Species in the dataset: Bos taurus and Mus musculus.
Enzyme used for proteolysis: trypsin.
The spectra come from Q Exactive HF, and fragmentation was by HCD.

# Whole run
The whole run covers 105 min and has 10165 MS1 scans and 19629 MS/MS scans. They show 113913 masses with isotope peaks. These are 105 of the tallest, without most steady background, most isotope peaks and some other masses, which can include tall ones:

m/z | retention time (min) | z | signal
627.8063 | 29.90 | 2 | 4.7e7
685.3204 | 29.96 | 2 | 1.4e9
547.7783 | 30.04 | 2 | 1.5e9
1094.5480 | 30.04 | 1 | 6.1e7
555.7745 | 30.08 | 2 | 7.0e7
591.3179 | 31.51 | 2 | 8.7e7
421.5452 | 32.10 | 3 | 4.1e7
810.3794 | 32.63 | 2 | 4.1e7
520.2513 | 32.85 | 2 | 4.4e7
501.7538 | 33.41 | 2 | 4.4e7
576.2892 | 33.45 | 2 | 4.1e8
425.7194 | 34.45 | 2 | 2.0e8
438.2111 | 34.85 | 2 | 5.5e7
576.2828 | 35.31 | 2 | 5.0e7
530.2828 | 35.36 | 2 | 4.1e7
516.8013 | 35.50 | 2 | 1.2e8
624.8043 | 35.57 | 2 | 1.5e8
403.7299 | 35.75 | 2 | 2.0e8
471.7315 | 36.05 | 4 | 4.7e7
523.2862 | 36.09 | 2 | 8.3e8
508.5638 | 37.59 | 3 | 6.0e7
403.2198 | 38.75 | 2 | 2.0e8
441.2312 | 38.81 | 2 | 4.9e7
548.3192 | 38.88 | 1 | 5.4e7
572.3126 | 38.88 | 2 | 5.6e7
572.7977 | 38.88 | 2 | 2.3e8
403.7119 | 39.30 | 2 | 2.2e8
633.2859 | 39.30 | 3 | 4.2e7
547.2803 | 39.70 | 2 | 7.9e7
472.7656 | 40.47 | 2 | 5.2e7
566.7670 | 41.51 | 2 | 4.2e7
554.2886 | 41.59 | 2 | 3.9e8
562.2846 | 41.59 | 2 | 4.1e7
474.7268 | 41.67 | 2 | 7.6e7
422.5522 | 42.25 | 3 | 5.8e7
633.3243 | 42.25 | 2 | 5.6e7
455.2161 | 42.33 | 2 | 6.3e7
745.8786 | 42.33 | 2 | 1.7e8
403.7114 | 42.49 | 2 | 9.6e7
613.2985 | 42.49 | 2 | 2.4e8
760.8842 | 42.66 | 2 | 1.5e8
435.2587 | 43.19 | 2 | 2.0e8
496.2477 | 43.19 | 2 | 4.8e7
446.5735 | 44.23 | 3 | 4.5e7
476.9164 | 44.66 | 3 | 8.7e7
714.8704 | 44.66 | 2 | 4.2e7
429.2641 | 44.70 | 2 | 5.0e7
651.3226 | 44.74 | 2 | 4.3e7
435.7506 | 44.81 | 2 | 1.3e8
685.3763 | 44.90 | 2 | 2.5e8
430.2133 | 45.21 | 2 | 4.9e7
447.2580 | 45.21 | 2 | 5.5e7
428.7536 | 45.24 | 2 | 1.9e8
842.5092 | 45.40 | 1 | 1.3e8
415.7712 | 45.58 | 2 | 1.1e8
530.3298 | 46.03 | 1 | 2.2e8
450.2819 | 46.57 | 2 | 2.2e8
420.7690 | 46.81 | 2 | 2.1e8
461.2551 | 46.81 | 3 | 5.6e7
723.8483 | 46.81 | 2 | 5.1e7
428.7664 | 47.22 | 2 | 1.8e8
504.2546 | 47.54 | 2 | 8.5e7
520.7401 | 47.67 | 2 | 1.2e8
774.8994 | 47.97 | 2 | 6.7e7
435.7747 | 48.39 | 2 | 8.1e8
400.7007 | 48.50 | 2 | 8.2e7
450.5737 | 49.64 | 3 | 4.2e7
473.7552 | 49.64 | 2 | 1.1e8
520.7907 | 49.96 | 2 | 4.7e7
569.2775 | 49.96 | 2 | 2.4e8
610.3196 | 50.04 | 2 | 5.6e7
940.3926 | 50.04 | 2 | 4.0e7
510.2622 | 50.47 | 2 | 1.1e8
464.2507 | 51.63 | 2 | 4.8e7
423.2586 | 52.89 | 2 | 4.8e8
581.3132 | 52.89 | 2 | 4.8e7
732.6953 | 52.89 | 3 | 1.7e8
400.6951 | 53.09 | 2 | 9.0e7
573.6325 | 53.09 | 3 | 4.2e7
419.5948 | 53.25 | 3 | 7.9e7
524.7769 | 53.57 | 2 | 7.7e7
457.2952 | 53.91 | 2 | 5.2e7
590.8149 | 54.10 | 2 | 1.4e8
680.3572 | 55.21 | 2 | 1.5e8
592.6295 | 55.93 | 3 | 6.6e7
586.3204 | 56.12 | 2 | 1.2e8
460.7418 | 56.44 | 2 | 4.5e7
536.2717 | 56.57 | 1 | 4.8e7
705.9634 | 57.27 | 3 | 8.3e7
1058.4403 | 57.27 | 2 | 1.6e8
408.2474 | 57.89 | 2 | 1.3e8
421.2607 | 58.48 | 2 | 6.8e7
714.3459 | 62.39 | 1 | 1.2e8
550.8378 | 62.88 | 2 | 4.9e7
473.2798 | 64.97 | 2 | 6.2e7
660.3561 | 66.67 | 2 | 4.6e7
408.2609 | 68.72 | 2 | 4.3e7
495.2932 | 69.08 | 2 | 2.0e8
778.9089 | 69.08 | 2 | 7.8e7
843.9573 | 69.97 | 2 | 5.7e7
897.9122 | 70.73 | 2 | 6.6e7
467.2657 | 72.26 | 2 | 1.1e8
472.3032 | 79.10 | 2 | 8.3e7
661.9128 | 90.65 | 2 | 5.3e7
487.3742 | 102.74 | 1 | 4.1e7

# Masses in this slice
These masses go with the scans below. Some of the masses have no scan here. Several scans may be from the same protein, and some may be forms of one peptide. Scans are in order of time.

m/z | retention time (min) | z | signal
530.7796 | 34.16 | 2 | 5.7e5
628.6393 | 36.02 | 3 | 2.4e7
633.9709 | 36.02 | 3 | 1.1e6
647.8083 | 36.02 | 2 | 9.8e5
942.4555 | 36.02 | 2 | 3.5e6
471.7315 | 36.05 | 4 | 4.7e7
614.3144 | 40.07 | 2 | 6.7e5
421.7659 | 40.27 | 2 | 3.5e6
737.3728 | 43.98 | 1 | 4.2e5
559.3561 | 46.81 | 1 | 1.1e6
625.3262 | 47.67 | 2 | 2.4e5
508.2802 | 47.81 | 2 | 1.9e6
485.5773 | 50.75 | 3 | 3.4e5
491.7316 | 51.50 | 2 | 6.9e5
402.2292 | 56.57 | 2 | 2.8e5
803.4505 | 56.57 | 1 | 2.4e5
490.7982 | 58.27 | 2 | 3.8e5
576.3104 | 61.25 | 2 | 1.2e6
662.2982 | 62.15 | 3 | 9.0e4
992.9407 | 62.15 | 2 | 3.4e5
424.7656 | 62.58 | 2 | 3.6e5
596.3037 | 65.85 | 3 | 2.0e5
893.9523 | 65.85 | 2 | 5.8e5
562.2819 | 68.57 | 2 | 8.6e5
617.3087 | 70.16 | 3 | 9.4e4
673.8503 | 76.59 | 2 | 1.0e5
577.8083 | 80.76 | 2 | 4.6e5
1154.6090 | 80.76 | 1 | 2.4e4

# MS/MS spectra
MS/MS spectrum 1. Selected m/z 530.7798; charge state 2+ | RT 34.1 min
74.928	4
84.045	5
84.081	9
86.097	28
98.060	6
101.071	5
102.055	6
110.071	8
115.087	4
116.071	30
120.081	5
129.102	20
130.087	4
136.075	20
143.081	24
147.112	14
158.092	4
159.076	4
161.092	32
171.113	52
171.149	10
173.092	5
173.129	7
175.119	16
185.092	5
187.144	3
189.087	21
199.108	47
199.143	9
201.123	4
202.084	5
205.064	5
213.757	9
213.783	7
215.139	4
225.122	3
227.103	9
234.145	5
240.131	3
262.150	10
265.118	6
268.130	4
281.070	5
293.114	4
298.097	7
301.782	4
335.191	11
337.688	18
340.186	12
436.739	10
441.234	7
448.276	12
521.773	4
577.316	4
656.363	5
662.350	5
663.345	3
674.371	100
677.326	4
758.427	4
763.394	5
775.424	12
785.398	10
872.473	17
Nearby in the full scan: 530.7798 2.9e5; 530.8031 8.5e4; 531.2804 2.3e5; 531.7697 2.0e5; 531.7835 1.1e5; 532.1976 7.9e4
Interpreted peaks: 147.112 y1; 234.145 y2; 335.191 y3; 448.276 y4; 577.316 y5; 674.371 y6; 337.688 y6++; 775.424 y7; 872.473 y8; 436.739 y8++; 189.087 b2; 129.102 y1-H2O; 130.087 y1-NH3; 656.363 y6-H2O; 268.130 b3-H2O; 161.092 a2; 521.773 parent-H2O++; 171.113 internal TP-CO; 187.144 internal LT-CO; 199.108 internal TP; 215.139 internal LT; 227.103 internal PE; 340.186 internal PEL; 441.234 internal TPEL; 84.045 immonium E-H2O; 84.081 immonium K-NH3; 86.097 immonium L/I; 102.055 immonium E
Peptide candidates: {"STPTPELTSK": 0.99}

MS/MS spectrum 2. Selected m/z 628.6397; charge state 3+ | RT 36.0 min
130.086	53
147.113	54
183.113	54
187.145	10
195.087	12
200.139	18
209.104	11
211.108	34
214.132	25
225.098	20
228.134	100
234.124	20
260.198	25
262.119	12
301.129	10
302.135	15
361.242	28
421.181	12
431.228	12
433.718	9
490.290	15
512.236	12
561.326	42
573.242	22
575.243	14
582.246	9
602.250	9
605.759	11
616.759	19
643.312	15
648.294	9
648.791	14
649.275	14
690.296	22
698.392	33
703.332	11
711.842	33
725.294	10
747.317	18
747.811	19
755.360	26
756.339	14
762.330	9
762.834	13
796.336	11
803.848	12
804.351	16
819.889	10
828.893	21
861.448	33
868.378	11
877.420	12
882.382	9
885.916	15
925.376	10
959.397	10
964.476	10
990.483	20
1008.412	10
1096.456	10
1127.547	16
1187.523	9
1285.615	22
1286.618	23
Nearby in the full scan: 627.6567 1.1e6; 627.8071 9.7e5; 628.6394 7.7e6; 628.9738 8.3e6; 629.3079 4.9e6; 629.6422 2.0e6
Interpreted peaks: 147.113 y1; 260.198 y2; 361.242 y3; 490.290 y4; 561.326 y5; 698.392 y6; 861.448 y7; 431.228 y7++; 990.483 y8; 1127.547 y9; 1285.615 y11; 643.312 y11++; 711.842 y12++; 755.360 y13++; 828.893 y14++; 885.916 y15++; 228.134 b2; 512.236 b9++; 762.330 b13++; 130.086 y1-NH3; 703.332 y12-NH3++; 819.889 y14-H2O++; 211.108 b2-NH3; 803.848 b14-H2O++; 804.351 b14-NH3++; 200.139 a2; 195.087 internal HG; 209.104 internal HA; 225.098 internal SH; 234.124 internal NF-CO; 262.119 internal NF; 301.129 internal YH; 302.135 internal AET; 762.834 b13++ isotope; 1286.618 y11 isotope
Peptide candidates: {"LNFSHGTHEYHAETIK": 0.99}

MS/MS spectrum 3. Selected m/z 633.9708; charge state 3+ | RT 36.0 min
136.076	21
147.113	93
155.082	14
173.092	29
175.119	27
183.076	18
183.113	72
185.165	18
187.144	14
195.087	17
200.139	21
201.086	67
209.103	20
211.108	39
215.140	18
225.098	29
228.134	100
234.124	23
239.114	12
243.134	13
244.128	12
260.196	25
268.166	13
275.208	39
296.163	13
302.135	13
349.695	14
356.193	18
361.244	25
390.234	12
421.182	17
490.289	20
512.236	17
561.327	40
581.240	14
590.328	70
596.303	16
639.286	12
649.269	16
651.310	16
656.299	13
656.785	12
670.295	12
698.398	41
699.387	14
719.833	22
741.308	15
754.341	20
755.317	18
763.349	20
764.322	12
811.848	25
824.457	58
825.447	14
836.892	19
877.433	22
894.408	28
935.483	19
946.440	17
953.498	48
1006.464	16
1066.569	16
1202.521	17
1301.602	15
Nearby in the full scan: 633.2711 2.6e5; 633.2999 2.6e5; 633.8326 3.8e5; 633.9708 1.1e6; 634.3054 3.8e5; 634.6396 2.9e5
Interpreted peaks: no assignments
Peptide candidates: unidentified

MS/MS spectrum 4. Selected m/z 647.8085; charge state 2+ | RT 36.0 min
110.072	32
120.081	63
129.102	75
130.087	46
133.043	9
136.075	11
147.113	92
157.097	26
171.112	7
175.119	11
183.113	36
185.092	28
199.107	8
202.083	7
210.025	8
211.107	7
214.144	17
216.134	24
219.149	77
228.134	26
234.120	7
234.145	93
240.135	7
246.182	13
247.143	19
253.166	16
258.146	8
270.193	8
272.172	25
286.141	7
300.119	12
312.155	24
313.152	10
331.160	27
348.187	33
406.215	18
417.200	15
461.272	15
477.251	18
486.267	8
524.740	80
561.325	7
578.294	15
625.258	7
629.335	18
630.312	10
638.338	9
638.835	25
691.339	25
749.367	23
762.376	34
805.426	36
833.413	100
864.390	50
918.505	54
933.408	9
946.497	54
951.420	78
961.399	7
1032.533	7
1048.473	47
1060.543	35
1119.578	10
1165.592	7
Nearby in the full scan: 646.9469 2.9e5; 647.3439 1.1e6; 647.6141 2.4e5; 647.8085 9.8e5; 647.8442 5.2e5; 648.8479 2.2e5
Interpreted peaks: 147.113 y1; 246.182 y2; 406.215 y3; 477.251 y4; 578.294 y5; 749.367 y7; 864.390 y8; 951.420 y9; 1048.473 y10; 524.740 y10++; 247.143 b2; 129.102 y1-H2O; 130.087 y1-NH3; 933.408 y9-H2O; 219.149 a2; 300.119 internal PSD; 120.081 immonium F; 133.043 immonium C(cam)
Peptide candidates: {"FVPSDGNTAC[+57.0215]VK": 0.99}
Likely interfering peptide: LREYEAALNSK (2+), giving 234.145 y2; 270.193 b2; 348.187 y3; 461.272 y4; 691.339 b5; 762.376 b6; 833.413 b7; 946.497 b8; 1060.543 b9

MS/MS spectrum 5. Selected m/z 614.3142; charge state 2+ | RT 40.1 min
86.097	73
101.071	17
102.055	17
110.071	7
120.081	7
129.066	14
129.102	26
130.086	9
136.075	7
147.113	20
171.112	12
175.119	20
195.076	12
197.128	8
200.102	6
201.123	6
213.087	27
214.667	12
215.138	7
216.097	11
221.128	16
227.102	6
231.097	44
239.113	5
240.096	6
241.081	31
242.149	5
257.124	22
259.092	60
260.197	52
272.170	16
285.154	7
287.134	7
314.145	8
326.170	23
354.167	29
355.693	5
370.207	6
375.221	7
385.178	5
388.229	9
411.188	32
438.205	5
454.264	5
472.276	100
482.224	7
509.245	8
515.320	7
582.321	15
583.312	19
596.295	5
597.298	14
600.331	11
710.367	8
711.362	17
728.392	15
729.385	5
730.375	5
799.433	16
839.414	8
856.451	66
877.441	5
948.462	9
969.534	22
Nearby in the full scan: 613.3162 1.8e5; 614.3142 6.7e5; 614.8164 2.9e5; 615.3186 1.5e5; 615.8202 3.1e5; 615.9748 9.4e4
Interpreted peaks: 147.113 y1; 260.197 y2; 375.221 y3; 472.276 y4; 600.331 y5; 728.392 y6; 799.433 y7; 856.451 y8; 969.534 y9; 259.092 b2; 129.102 y1-H2O; 130.086 y1-NH3; 454.264 y4-H2O; 582.321 y5-H2O; 583.312 y5-NH3; 711.362 y6-NH3; 355.693 y6-H2O++; 241.081 b2-H2O; 354.167 b3-H2O; 411.188 b4-H2O; 482.224 b5-H2O; 102.055 a1; 231.097 a2; 129.066 internal GA; 171.112 internal LG; 200.102 internal AQ; 213.087 internal PD; 242.149 internal LGA; 257.124 internal QQ; 326.170 internal PDL; 370.207 internal LGAQ; 86.097 immonium L/I; 101.071 immonium Q
Peptide candidates: {"EELGAQQPDLK": 0.99}

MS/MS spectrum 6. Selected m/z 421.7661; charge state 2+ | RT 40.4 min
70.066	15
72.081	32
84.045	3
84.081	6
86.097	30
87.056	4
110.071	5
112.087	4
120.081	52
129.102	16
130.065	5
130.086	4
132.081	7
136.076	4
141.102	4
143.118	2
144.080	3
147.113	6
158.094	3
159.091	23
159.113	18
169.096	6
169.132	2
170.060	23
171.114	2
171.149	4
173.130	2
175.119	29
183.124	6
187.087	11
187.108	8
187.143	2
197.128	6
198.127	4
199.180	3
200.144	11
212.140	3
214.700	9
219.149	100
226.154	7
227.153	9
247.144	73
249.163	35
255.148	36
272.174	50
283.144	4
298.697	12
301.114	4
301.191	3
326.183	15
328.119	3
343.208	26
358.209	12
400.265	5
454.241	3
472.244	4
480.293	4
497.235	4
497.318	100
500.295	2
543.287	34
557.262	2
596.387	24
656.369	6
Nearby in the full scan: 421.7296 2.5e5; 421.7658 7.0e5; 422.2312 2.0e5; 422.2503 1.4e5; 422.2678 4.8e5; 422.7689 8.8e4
Interpreted peaks: 175.119 y1; 272.174 y2; 400.265 y3; 497.318 y4; 249.163 y4++; 596.387 y5; 298.697 y5++; 247.144 b2; 158.094 y1-NH3; 255.148 y2-NH3; 480.293 y4-NH3; 219.149 a2; 169.132 internal VP-CO; 197.128 internal VP; 226.154 internal PK; 70.066 immonium P; 72.081 immonium V; 84.081 immonium K-NH3; 112.087 immonium R-NH3; 120.081 immonium F
Peptide candidates: {"FVVPKPR": 0.99}

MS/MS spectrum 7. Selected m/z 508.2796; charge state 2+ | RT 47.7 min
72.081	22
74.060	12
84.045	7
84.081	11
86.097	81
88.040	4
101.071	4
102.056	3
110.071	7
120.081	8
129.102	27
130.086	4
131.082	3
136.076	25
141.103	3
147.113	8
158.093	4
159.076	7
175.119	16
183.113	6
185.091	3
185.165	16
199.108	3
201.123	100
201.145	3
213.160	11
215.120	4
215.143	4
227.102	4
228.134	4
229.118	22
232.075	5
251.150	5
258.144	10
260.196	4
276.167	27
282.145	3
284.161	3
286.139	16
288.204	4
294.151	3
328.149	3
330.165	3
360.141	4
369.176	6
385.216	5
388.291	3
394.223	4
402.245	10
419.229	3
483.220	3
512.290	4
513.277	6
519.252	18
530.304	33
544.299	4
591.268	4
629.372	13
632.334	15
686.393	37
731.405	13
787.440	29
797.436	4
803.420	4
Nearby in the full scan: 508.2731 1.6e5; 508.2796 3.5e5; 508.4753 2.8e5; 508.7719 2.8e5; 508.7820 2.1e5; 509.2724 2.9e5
Interpreted peaks: 175.119 y1; 288.204 y2; 402.245 y3; 530.304 y4; 629.372 y5; 686.393 y6; 787.440 y7; 394.223 y7++; 229.118 b2; 330.165 b3; 158.093 y1-NH3; 385.216 y3-NH3; 512.290 y4-H2O; 513.277 y4-NH3; 369.176 b4-H2O; 88.040 a1; 201.123 a2; 131.082 internal TG-CO; 159.076 internal TG; 228.134 internal VQ; 258.144 internal TGV; 72.081 immonium V; 74.060 immonium T; 84.045 immonium Q-NH3; 86.097 immonium L/I; 101.071 immonium Q
Peptide candidates: {"DLTGVQNLR": 0.99}

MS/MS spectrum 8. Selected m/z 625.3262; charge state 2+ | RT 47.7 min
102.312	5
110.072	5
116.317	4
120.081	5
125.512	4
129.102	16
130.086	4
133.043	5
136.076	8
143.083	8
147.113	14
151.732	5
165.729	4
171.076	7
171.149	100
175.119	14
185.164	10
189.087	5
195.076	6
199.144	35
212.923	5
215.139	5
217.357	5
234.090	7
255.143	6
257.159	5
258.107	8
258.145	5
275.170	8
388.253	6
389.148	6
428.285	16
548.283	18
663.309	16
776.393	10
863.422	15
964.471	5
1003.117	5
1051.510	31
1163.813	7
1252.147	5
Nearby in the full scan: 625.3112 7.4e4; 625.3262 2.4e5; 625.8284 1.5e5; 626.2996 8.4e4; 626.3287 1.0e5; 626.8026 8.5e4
Interpreted peaks: 147.113 y1; 275.170 y2; 388.253 y3; 548.283 y4; 663.309 y5; 776.393 y6; 863.422 y7; 964.471 y8; 1051.510 y9; 199.144 b2; 129.102 y1-H2O; 130.086 y1-NH3; 257.159 y2-H2O; 258.145 y2-NH3; 171.149 a2; 171.076 internal ST-H2O; 189.087 internal ST; 389.148 internal LDC[+57.0215]; 133.043 immonium C(cam)
Peptide candidates: {"VVSTSLDC[+57.0215]LQK": 0.99}

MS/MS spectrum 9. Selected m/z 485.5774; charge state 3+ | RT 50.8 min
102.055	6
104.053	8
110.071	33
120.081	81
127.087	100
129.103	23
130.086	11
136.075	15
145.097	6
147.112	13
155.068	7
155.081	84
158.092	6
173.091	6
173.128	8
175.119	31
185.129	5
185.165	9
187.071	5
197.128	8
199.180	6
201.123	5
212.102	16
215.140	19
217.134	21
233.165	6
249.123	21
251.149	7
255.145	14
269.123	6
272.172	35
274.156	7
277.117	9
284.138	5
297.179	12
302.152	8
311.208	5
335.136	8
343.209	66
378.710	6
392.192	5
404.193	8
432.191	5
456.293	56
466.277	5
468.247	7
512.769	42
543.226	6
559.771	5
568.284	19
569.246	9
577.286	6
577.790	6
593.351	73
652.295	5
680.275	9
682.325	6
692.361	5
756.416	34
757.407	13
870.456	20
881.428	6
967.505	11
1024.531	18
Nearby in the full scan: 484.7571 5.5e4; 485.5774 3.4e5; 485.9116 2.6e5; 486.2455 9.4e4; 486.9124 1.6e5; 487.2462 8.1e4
Interpreted peaks: 175.119 y1; 272.172 y2; 343.209 y3; 456.293 y4; 593.351 y5; 297.179 y5++; 756.416 y6; 378.710 y6++; 870.456 y7; 967.505 y8; 1024.531 y9; 512.769 y9++; 577.286 y10++; 155.081 b2; 302.152 b3; 158.092 y1-NH3; 255.145 y2-NH3; 568.284 y10-H2O++; 284.138 b3-H2O; 127.087 a2; 274.156 a3; 185.129 internal IA; 187.071 internal EG; 212.102 internal PN; 249.123 internal FE-CO; 251.149 internal HI; 269.123 internal GPN; 277.117 internal FE; 432.191 internal GPNY; 102.055 immonium E; 110.071 immonium H; 120.081 immonium F; 136.075 immonium Y; 577.790 y10++ isotope
Peptide candidates: {"GPFEGPNYHIAPR": 0.99}

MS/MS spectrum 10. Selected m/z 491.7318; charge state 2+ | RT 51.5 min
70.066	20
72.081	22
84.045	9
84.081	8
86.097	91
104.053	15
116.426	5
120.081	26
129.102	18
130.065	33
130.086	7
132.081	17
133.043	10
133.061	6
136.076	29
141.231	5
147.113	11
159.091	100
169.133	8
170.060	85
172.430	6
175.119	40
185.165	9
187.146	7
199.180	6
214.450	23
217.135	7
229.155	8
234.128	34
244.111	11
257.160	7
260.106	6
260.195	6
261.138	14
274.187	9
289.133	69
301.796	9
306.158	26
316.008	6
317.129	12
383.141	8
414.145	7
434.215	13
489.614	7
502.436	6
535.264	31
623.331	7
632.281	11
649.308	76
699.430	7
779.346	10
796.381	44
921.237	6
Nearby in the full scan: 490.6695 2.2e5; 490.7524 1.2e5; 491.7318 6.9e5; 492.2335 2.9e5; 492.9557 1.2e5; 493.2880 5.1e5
Interpreted peaks: 175.119 y1; 274.187 y2; 434.215 y3; 535.264 y4; 649.308 y5; 796.381 y6; 257.160 y2-NH3; 632.281 y5-NH3; 779.346 y6-NH3; 306.158 a2; 72.081 immonium V; 120.081 immonium F; 133.043 immonium C(cam); 159.091 immonium W
Peptide candidates: {"WFNTC[+57.0215]VR": 0.99}

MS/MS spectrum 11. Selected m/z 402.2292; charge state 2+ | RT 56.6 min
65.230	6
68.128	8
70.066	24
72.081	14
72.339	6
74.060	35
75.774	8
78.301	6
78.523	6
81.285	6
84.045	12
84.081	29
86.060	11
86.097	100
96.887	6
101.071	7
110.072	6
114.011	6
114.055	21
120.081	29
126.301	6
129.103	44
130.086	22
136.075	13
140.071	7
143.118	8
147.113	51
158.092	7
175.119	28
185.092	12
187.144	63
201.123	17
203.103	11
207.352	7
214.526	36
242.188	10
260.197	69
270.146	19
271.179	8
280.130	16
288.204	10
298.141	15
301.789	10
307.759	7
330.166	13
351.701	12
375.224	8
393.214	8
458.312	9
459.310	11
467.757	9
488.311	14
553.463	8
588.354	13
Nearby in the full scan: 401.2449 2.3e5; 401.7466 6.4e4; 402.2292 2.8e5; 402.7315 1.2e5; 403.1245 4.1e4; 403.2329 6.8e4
Interpreted peaks: 147.113 y1; 260.197 y2; 375.224 y3; 488.311 y4; 114.055 b1; 129.103 y1-H2O; 130.086 y1-NH3; 242.188 y2-H2O; 298.141 b3-H2O; 86.060 a1; 330.166 internal TLD; 74.060 immonium T; 84.081 immonium K-NH3; 86.097 immonium L/I
Peptide candidates: {"[+42.0106]-ATTLDLK": 0.85, "DSLIDLK": 0.15}

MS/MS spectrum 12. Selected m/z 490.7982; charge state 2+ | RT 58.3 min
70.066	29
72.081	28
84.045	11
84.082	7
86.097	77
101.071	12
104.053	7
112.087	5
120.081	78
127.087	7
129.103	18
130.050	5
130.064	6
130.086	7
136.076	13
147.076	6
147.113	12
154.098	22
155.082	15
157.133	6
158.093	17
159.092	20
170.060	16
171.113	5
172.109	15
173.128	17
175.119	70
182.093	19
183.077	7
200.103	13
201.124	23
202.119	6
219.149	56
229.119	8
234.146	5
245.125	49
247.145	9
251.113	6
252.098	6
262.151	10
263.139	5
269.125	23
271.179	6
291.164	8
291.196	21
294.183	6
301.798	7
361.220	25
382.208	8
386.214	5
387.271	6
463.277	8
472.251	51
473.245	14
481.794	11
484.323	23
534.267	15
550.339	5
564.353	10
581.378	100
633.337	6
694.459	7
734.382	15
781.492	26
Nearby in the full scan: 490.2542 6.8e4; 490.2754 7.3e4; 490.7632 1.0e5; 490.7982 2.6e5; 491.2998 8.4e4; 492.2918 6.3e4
Interpreted peaks: 175.119 y1; 387.271 y3; 484.323 y4; 581.378 y5; 291.196 y5++; 694.459 y6; 781.492 y7; 200.103 b2; 158.093 y1-NH3; 271.179 y2-NH3; 564.353 y5-NH3; 182.093 b2-H2O; 183.077 b2-NH3; 269.125 b3-H2O; 382.208 b4-H2O; 101.071 a1; 172.109 a2; 481.794 parent-H2O++; 173.128 internal SL-CO; 201.124 internal SL; 294.183 internal PPV; 70.066 immonium P; 72.081 immonium V; 84.045 immonium Q-NH3; 86.097 immonium L/I; 112.087 immonium R-NH3
Peptide candidates: {"QASLPPVLR": 0.99}

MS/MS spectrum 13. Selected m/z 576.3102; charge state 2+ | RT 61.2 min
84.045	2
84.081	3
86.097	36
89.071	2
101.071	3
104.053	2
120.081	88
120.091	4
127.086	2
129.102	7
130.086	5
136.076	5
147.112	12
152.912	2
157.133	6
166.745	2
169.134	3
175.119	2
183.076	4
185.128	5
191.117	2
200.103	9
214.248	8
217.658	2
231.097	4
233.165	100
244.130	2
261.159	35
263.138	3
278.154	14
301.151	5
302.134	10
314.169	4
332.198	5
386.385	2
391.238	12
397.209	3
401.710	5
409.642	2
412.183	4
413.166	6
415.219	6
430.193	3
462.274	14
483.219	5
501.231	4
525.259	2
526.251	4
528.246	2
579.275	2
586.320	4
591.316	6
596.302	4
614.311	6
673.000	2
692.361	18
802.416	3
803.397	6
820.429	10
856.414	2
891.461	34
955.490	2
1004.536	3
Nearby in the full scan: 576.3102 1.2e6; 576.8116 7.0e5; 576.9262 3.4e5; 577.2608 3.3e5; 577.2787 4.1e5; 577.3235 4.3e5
Interpreted peaks: no assignments
Peptide candidates: none found

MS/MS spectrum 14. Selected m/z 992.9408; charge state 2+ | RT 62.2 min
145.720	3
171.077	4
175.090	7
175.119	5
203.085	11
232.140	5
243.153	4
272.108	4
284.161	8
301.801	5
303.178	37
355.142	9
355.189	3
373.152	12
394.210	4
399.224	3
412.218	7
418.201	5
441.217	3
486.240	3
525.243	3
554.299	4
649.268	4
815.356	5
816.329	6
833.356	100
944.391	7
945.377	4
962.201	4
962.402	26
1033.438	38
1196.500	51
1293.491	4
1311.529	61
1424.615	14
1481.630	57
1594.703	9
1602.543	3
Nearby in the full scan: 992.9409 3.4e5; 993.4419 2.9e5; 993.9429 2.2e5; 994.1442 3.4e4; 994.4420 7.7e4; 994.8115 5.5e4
Interpreted peaks: 175.119 y1; 232.140 y2; 303.178 y3; 418.201 y4; 649.268 y6; 833.356 y8; 962.402 y9; 1033.438 y10; 1196.500 y11; 1311.529 y12; 1424.615 y13; 1481.630 y14; 1594.703 y15; 203.085 b2; 815.356 y8-H2O; 816.329 y8-NH3; 944.391 y9-H2O; 945.377 y9-NH3; 272.108 b3-H2O; 373.152 b4-H2O; 486.240 b5-H2O; 175.090 a2; 399.224 internal LGID
Peptide candidates: {"AMSTLGIDYAEPSC[+57.0215]ADAGR": 0.99}

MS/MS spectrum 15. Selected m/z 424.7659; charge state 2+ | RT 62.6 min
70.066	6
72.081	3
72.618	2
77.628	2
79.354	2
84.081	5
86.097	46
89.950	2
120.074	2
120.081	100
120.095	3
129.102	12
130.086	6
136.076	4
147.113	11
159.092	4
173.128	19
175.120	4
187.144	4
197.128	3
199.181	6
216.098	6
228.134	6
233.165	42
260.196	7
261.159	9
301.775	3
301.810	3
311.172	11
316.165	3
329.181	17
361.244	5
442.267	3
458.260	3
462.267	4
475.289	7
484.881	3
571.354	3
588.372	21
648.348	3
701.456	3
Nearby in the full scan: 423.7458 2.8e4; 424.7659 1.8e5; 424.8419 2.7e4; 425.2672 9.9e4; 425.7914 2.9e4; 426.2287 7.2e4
Interpreted peaks: 147.113 y1; 260.196 y2; 361.244 y3; 475.289 y4; 588.372 y5; 701.456 y6; 261.159 b2; 129.102 y1-H2O; 130.086 y1-NH3; 458.260 y4-NH3; 233.165 a2; 216.098 internal NT; 228.134 internal IN; 311.172 internal INT-H2O; 329.181 internal INT; 442.267 internal LINT; 84.081 immonium K-NH3; 86.097 immonium L/I; 120.081 immonium F
Peptide candidates: {"FLINTIK": 0.50, "FLINTLK": 0.50}

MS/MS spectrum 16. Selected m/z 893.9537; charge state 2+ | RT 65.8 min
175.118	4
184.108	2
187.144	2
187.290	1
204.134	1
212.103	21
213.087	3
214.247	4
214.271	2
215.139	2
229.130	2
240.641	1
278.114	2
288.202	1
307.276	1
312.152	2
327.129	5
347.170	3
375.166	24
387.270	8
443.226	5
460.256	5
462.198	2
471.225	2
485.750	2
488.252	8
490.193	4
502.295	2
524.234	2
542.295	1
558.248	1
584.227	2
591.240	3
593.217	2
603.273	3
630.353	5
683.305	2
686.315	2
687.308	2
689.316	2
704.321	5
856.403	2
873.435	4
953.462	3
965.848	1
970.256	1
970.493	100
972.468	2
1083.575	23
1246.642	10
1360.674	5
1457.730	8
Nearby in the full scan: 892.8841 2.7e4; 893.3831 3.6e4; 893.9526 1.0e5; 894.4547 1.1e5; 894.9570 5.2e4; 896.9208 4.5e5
Interpreted peaks: 175.118 y1; 288.202 y2; 387.270 y3; 502.295 y4; 630.353 y5; 873.435 y7; 970.493 y8; 485.750 y8++; 1083.575 y9; 542.295 y9++; 1246.642 y10; 1360.674 y11; 1457.730 y12; 215.139 b2; 704.321 b6; 856.403 y7-NH3; 953.462 y8-NH3; 312.152 b3-H2O; 524.234 b5-NH3; 686.315 b6-H2O; 187.144 a2; 184.108 internal PN-CO; 212.103 internal PN; 213.087 internal DP; 278.114 internal NY; 327.129 internal DPN; 375.166 internal PNY; 488.252 internal PNYL; 490.193 internal DPNY; 584.227 internal PNEQD
Peptide candidates: {"ITDPNYLPNEQDVLR": 0.99}

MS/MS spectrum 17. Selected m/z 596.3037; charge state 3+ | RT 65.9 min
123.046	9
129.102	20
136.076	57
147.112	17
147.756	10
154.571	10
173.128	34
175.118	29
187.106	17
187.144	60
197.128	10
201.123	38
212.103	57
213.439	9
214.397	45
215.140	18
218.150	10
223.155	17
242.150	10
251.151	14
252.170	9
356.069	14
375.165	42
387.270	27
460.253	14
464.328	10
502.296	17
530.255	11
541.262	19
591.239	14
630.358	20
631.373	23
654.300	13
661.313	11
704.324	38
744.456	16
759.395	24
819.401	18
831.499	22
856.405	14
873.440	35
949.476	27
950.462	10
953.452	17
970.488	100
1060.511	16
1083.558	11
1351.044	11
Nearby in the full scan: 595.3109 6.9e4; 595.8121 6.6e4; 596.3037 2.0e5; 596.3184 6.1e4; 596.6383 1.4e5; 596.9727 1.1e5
Same neutral mass as scan 16, at another charge and at about the same time. The peaks in common include scan 16's b2, b6, y1, y3, y4, y5, y7 and y8.
Interpreted peaks: 175.118 y1; 387.270 y3; 502.296 y4; 630.358 y5; 759.395 y6; 873.440 y7; 970.488 y8; 215.140 b2; 541.262 b5; 704.324 b6; 856.405 y7-NH3; 953.452 y8-NH3; 197.128 b2-H2O; 187.144 a2; 212.103 internal PN; 375.165 internal PNY; 136.076 immonium Y
Peptide candidates: {"ITDPNYLPNEQDVLR": 0.99}

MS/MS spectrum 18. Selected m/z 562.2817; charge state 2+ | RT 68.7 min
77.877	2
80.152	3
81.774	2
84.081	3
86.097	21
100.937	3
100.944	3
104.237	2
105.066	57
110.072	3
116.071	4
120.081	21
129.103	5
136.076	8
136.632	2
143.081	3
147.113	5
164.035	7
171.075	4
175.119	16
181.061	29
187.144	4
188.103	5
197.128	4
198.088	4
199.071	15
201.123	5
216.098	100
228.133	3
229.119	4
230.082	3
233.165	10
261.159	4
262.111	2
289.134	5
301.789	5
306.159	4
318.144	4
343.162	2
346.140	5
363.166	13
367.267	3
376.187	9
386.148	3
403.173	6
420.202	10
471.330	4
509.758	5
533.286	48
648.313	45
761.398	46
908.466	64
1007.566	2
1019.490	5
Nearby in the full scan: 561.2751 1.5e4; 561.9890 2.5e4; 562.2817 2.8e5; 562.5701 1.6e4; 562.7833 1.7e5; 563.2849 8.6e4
Interpreted peaks: 175.119 y1; 306.159 y2; 420.202 y3; 533.286 y4; 648.313 y5; 761.398 y6; 908.466 y7; 216.098 b2; 363.166 b3; 289.134 y2-NH3; 403.173 y3-NH3; 1019.490 y8-NH3; 509.758 y8-H2O++; 198.088 b2-H2O; 199.071 b2-NH3; 346.140 b3-NH3; 188.103 a2; 201.123 internal LD-CO; 228.133 internal LN; 229.119 internal LD; 233.165 internal FL-CO; 261.159 internal FL; 343.162 internal DLN; 376.187 internal FLD; 86.097 immonium L/I; 120.081 immonium F
Peptide candidates: {"SQFLDLNMR": 0.99}

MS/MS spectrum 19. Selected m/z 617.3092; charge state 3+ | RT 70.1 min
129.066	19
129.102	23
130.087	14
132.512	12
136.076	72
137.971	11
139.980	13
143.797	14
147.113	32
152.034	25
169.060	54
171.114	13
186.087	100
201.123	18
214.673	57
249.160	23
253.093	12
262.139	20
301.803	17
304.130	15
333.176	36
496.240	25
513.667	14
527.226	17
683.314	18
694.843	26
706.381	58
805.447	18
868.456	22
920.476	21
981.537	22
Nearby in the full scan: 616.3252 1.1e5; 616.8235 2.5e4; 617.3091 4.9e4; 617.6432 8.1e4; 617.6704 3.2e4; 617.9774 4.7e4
Interpreted peaks: 147.113 y1; 262.139 y2; 333.176 y3; 496.240 y4; 706.381 y6; 805.447 y7; 920.476 y8; 694.843 y12++; 186.087 b2; 129.102 y1-H2O; 130.087 y1-NH3; 169.060 b2-NH3; 201.123 internal IS; 253.093 internal HD; 136.076 immonium Y
Peptide candidates: {"GQYISPFHDVPIYADK": 0.99}

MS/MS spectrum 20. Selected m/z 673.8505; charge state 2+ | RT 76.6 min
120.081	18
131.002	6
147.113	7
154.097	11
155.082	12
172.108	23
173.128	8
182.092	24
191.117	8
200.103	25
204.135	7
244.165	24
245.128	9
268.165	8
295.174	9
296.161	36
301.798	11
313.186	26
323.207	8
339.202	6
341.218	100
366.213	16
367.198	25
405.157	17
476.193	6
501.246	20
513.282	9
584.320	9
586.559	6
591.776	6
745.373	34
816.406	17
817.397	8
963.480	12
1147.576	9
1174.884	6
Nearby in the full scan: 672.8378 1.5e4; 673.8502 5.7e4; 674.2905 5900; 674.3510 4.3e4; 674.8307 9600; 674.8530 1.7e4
Interpreted peaks: 147.113 y1; 244.165 y2; 341.218 y3; 501.246 y4; 745.373 y6; 816.406 y7; 963.480 y8; 200.103 b2; 313.186 b3; 323.207 y3-H2O; 182.092 b2-H2O; 295.174 b3-H2O; 296.161 b3-NH3; 366.213 b4-H2O; 367.198 b4-NH3; 513.282 b5-H2O; 584.320 b6-H2O; 172.108 a2; 245.128 internal PF; 405.157 internal PFC[+57.0215]; 476.193 internal APFC[+57.0215]; 120.081 immonium F
Peptide candidates: {"QALAFAPFC[+57.0215]PPK": 0.99}

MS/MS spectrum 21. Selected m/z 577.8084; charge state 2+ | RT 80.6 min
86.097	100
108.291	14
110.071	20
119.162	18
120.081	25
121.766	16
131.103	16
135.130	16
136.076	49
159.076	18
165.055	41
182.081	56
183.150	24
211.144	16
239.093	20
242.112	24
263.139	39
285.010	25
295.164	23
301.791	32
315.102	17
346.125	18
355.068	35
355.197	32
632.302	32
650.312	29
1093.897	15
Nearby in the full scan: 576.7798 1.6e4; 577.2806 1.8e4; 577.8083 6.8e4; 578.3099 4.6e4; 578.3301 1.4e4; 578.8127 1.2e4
Interpreted peaks: 182.081 y1; 295.164 y2; 159.076 b2; 650.312 b6; 242.112 b3-H2O; 355.197 b4-H2O; 632.302 b6-H2O; 183.150 internal PI-CO; 211.144 internal PI; 86.097 immonium L/I; 136.076 immonium Y
Peptide candidates: {"SATIYNPIIY": 0.90}

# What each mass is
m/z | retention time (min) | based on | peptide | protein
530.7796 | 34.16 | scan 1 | STPTPELTSK | Sgip1
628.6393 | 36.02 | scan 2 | LNFSHGTHEYHAETIK | Pkm
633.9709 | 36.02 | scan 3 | unknown | -
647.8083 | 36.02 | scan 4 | FVPSDGNTAC[+57.0215]VK | Kmt5c
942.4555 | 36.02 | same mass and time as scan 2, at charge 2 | LNFSHGTHEYHAETIK | Pkm
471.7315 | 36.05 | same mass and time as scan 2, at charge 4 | LNFSHGTHEYHAETIK | Pkm
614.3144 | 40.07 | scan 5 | EELGAQQPDLK | Spr
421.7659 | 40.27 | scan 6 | FVVPKPR | Slc25a3
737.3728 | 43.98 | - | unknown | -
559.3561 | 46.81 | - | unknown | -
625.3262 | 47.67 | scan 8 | VVSTSLDC[+57.0215]LQK | Arfgef2
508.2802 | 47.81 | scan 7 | DLTGVQNLR | Sptan1
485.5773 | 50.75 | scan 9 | GPFEGPNYHIAPR | Opn1mw
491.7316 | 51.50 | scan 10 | WFNTC[+57.0215]VR | Vars1
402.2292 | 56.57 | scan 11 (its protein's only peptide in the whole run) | [+42.0106]-ATTLDLK | Ccdc9 (rests on one peptide)
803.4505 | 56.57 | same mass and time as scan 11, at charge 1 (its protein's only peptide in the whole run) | [+42.0106]-ATTLDLK | Ccdc9 (rests on one peptide)
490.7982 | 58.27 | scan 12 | QASLPPVLR | Kmt5c
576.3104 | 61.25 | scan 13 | unknown | -
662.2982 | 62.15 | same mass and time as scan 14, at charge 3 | AMSTLGIDYAEPSC[+57.0215]ADAGR | Gnat2
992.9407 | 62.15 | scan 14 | AMSTLGIDYAEPSC[+57.0215]ADAGR | Gnat2
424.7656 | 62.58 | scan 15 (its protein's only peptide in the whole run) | FLINTIK (I or L uncertain) | Arpp21 (rests on one peptide)
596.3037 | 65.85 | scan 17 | ITDPNYLPNEQDVLR | Gnat2
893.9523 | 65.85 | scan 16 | ITDPNYLPNEQDVLR | Gnat2
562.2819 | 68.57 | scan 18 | SQFLDLNMR | Gnat2
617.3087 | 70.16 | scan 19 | GQYISPFHDVPIYADK | Ppa1
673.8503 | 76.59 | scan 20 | QALAFAPFC[+57.0215]PPK | Kmt5c
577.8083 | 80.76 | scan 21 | SATIYNPIIY | Opn1mw (or a close relative)
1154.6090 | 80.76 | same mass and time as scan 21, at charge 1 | SATIYNPIIY | Opn1mw (or a close relative)

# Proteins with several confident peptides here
- Scans 4, 12 and 20: 3 peptides of Histone-lysine N-methyltransferase KMT5C (Kmt5c, Q6Q783). These scans cover residues 191-202, 344-352 and 437-448 of its 468 residues.
- Scans 9 and 21: 2 peptides of Medium-wave-sensitive opsin 1 (Opn1mw, O35599). These scans cover residues 33-45 and 308-317 of its 359 residues. 1 of the peptides could also come from a close relative.
- Scans 14, 16, 17 and 18: 3 peptides of Guanine nucleotide-binding protein G(t) subunit alpha-2 (Gnat2, P50149). These scans cover residues 87-105, 162-176 and 305-313 of its 354 residues.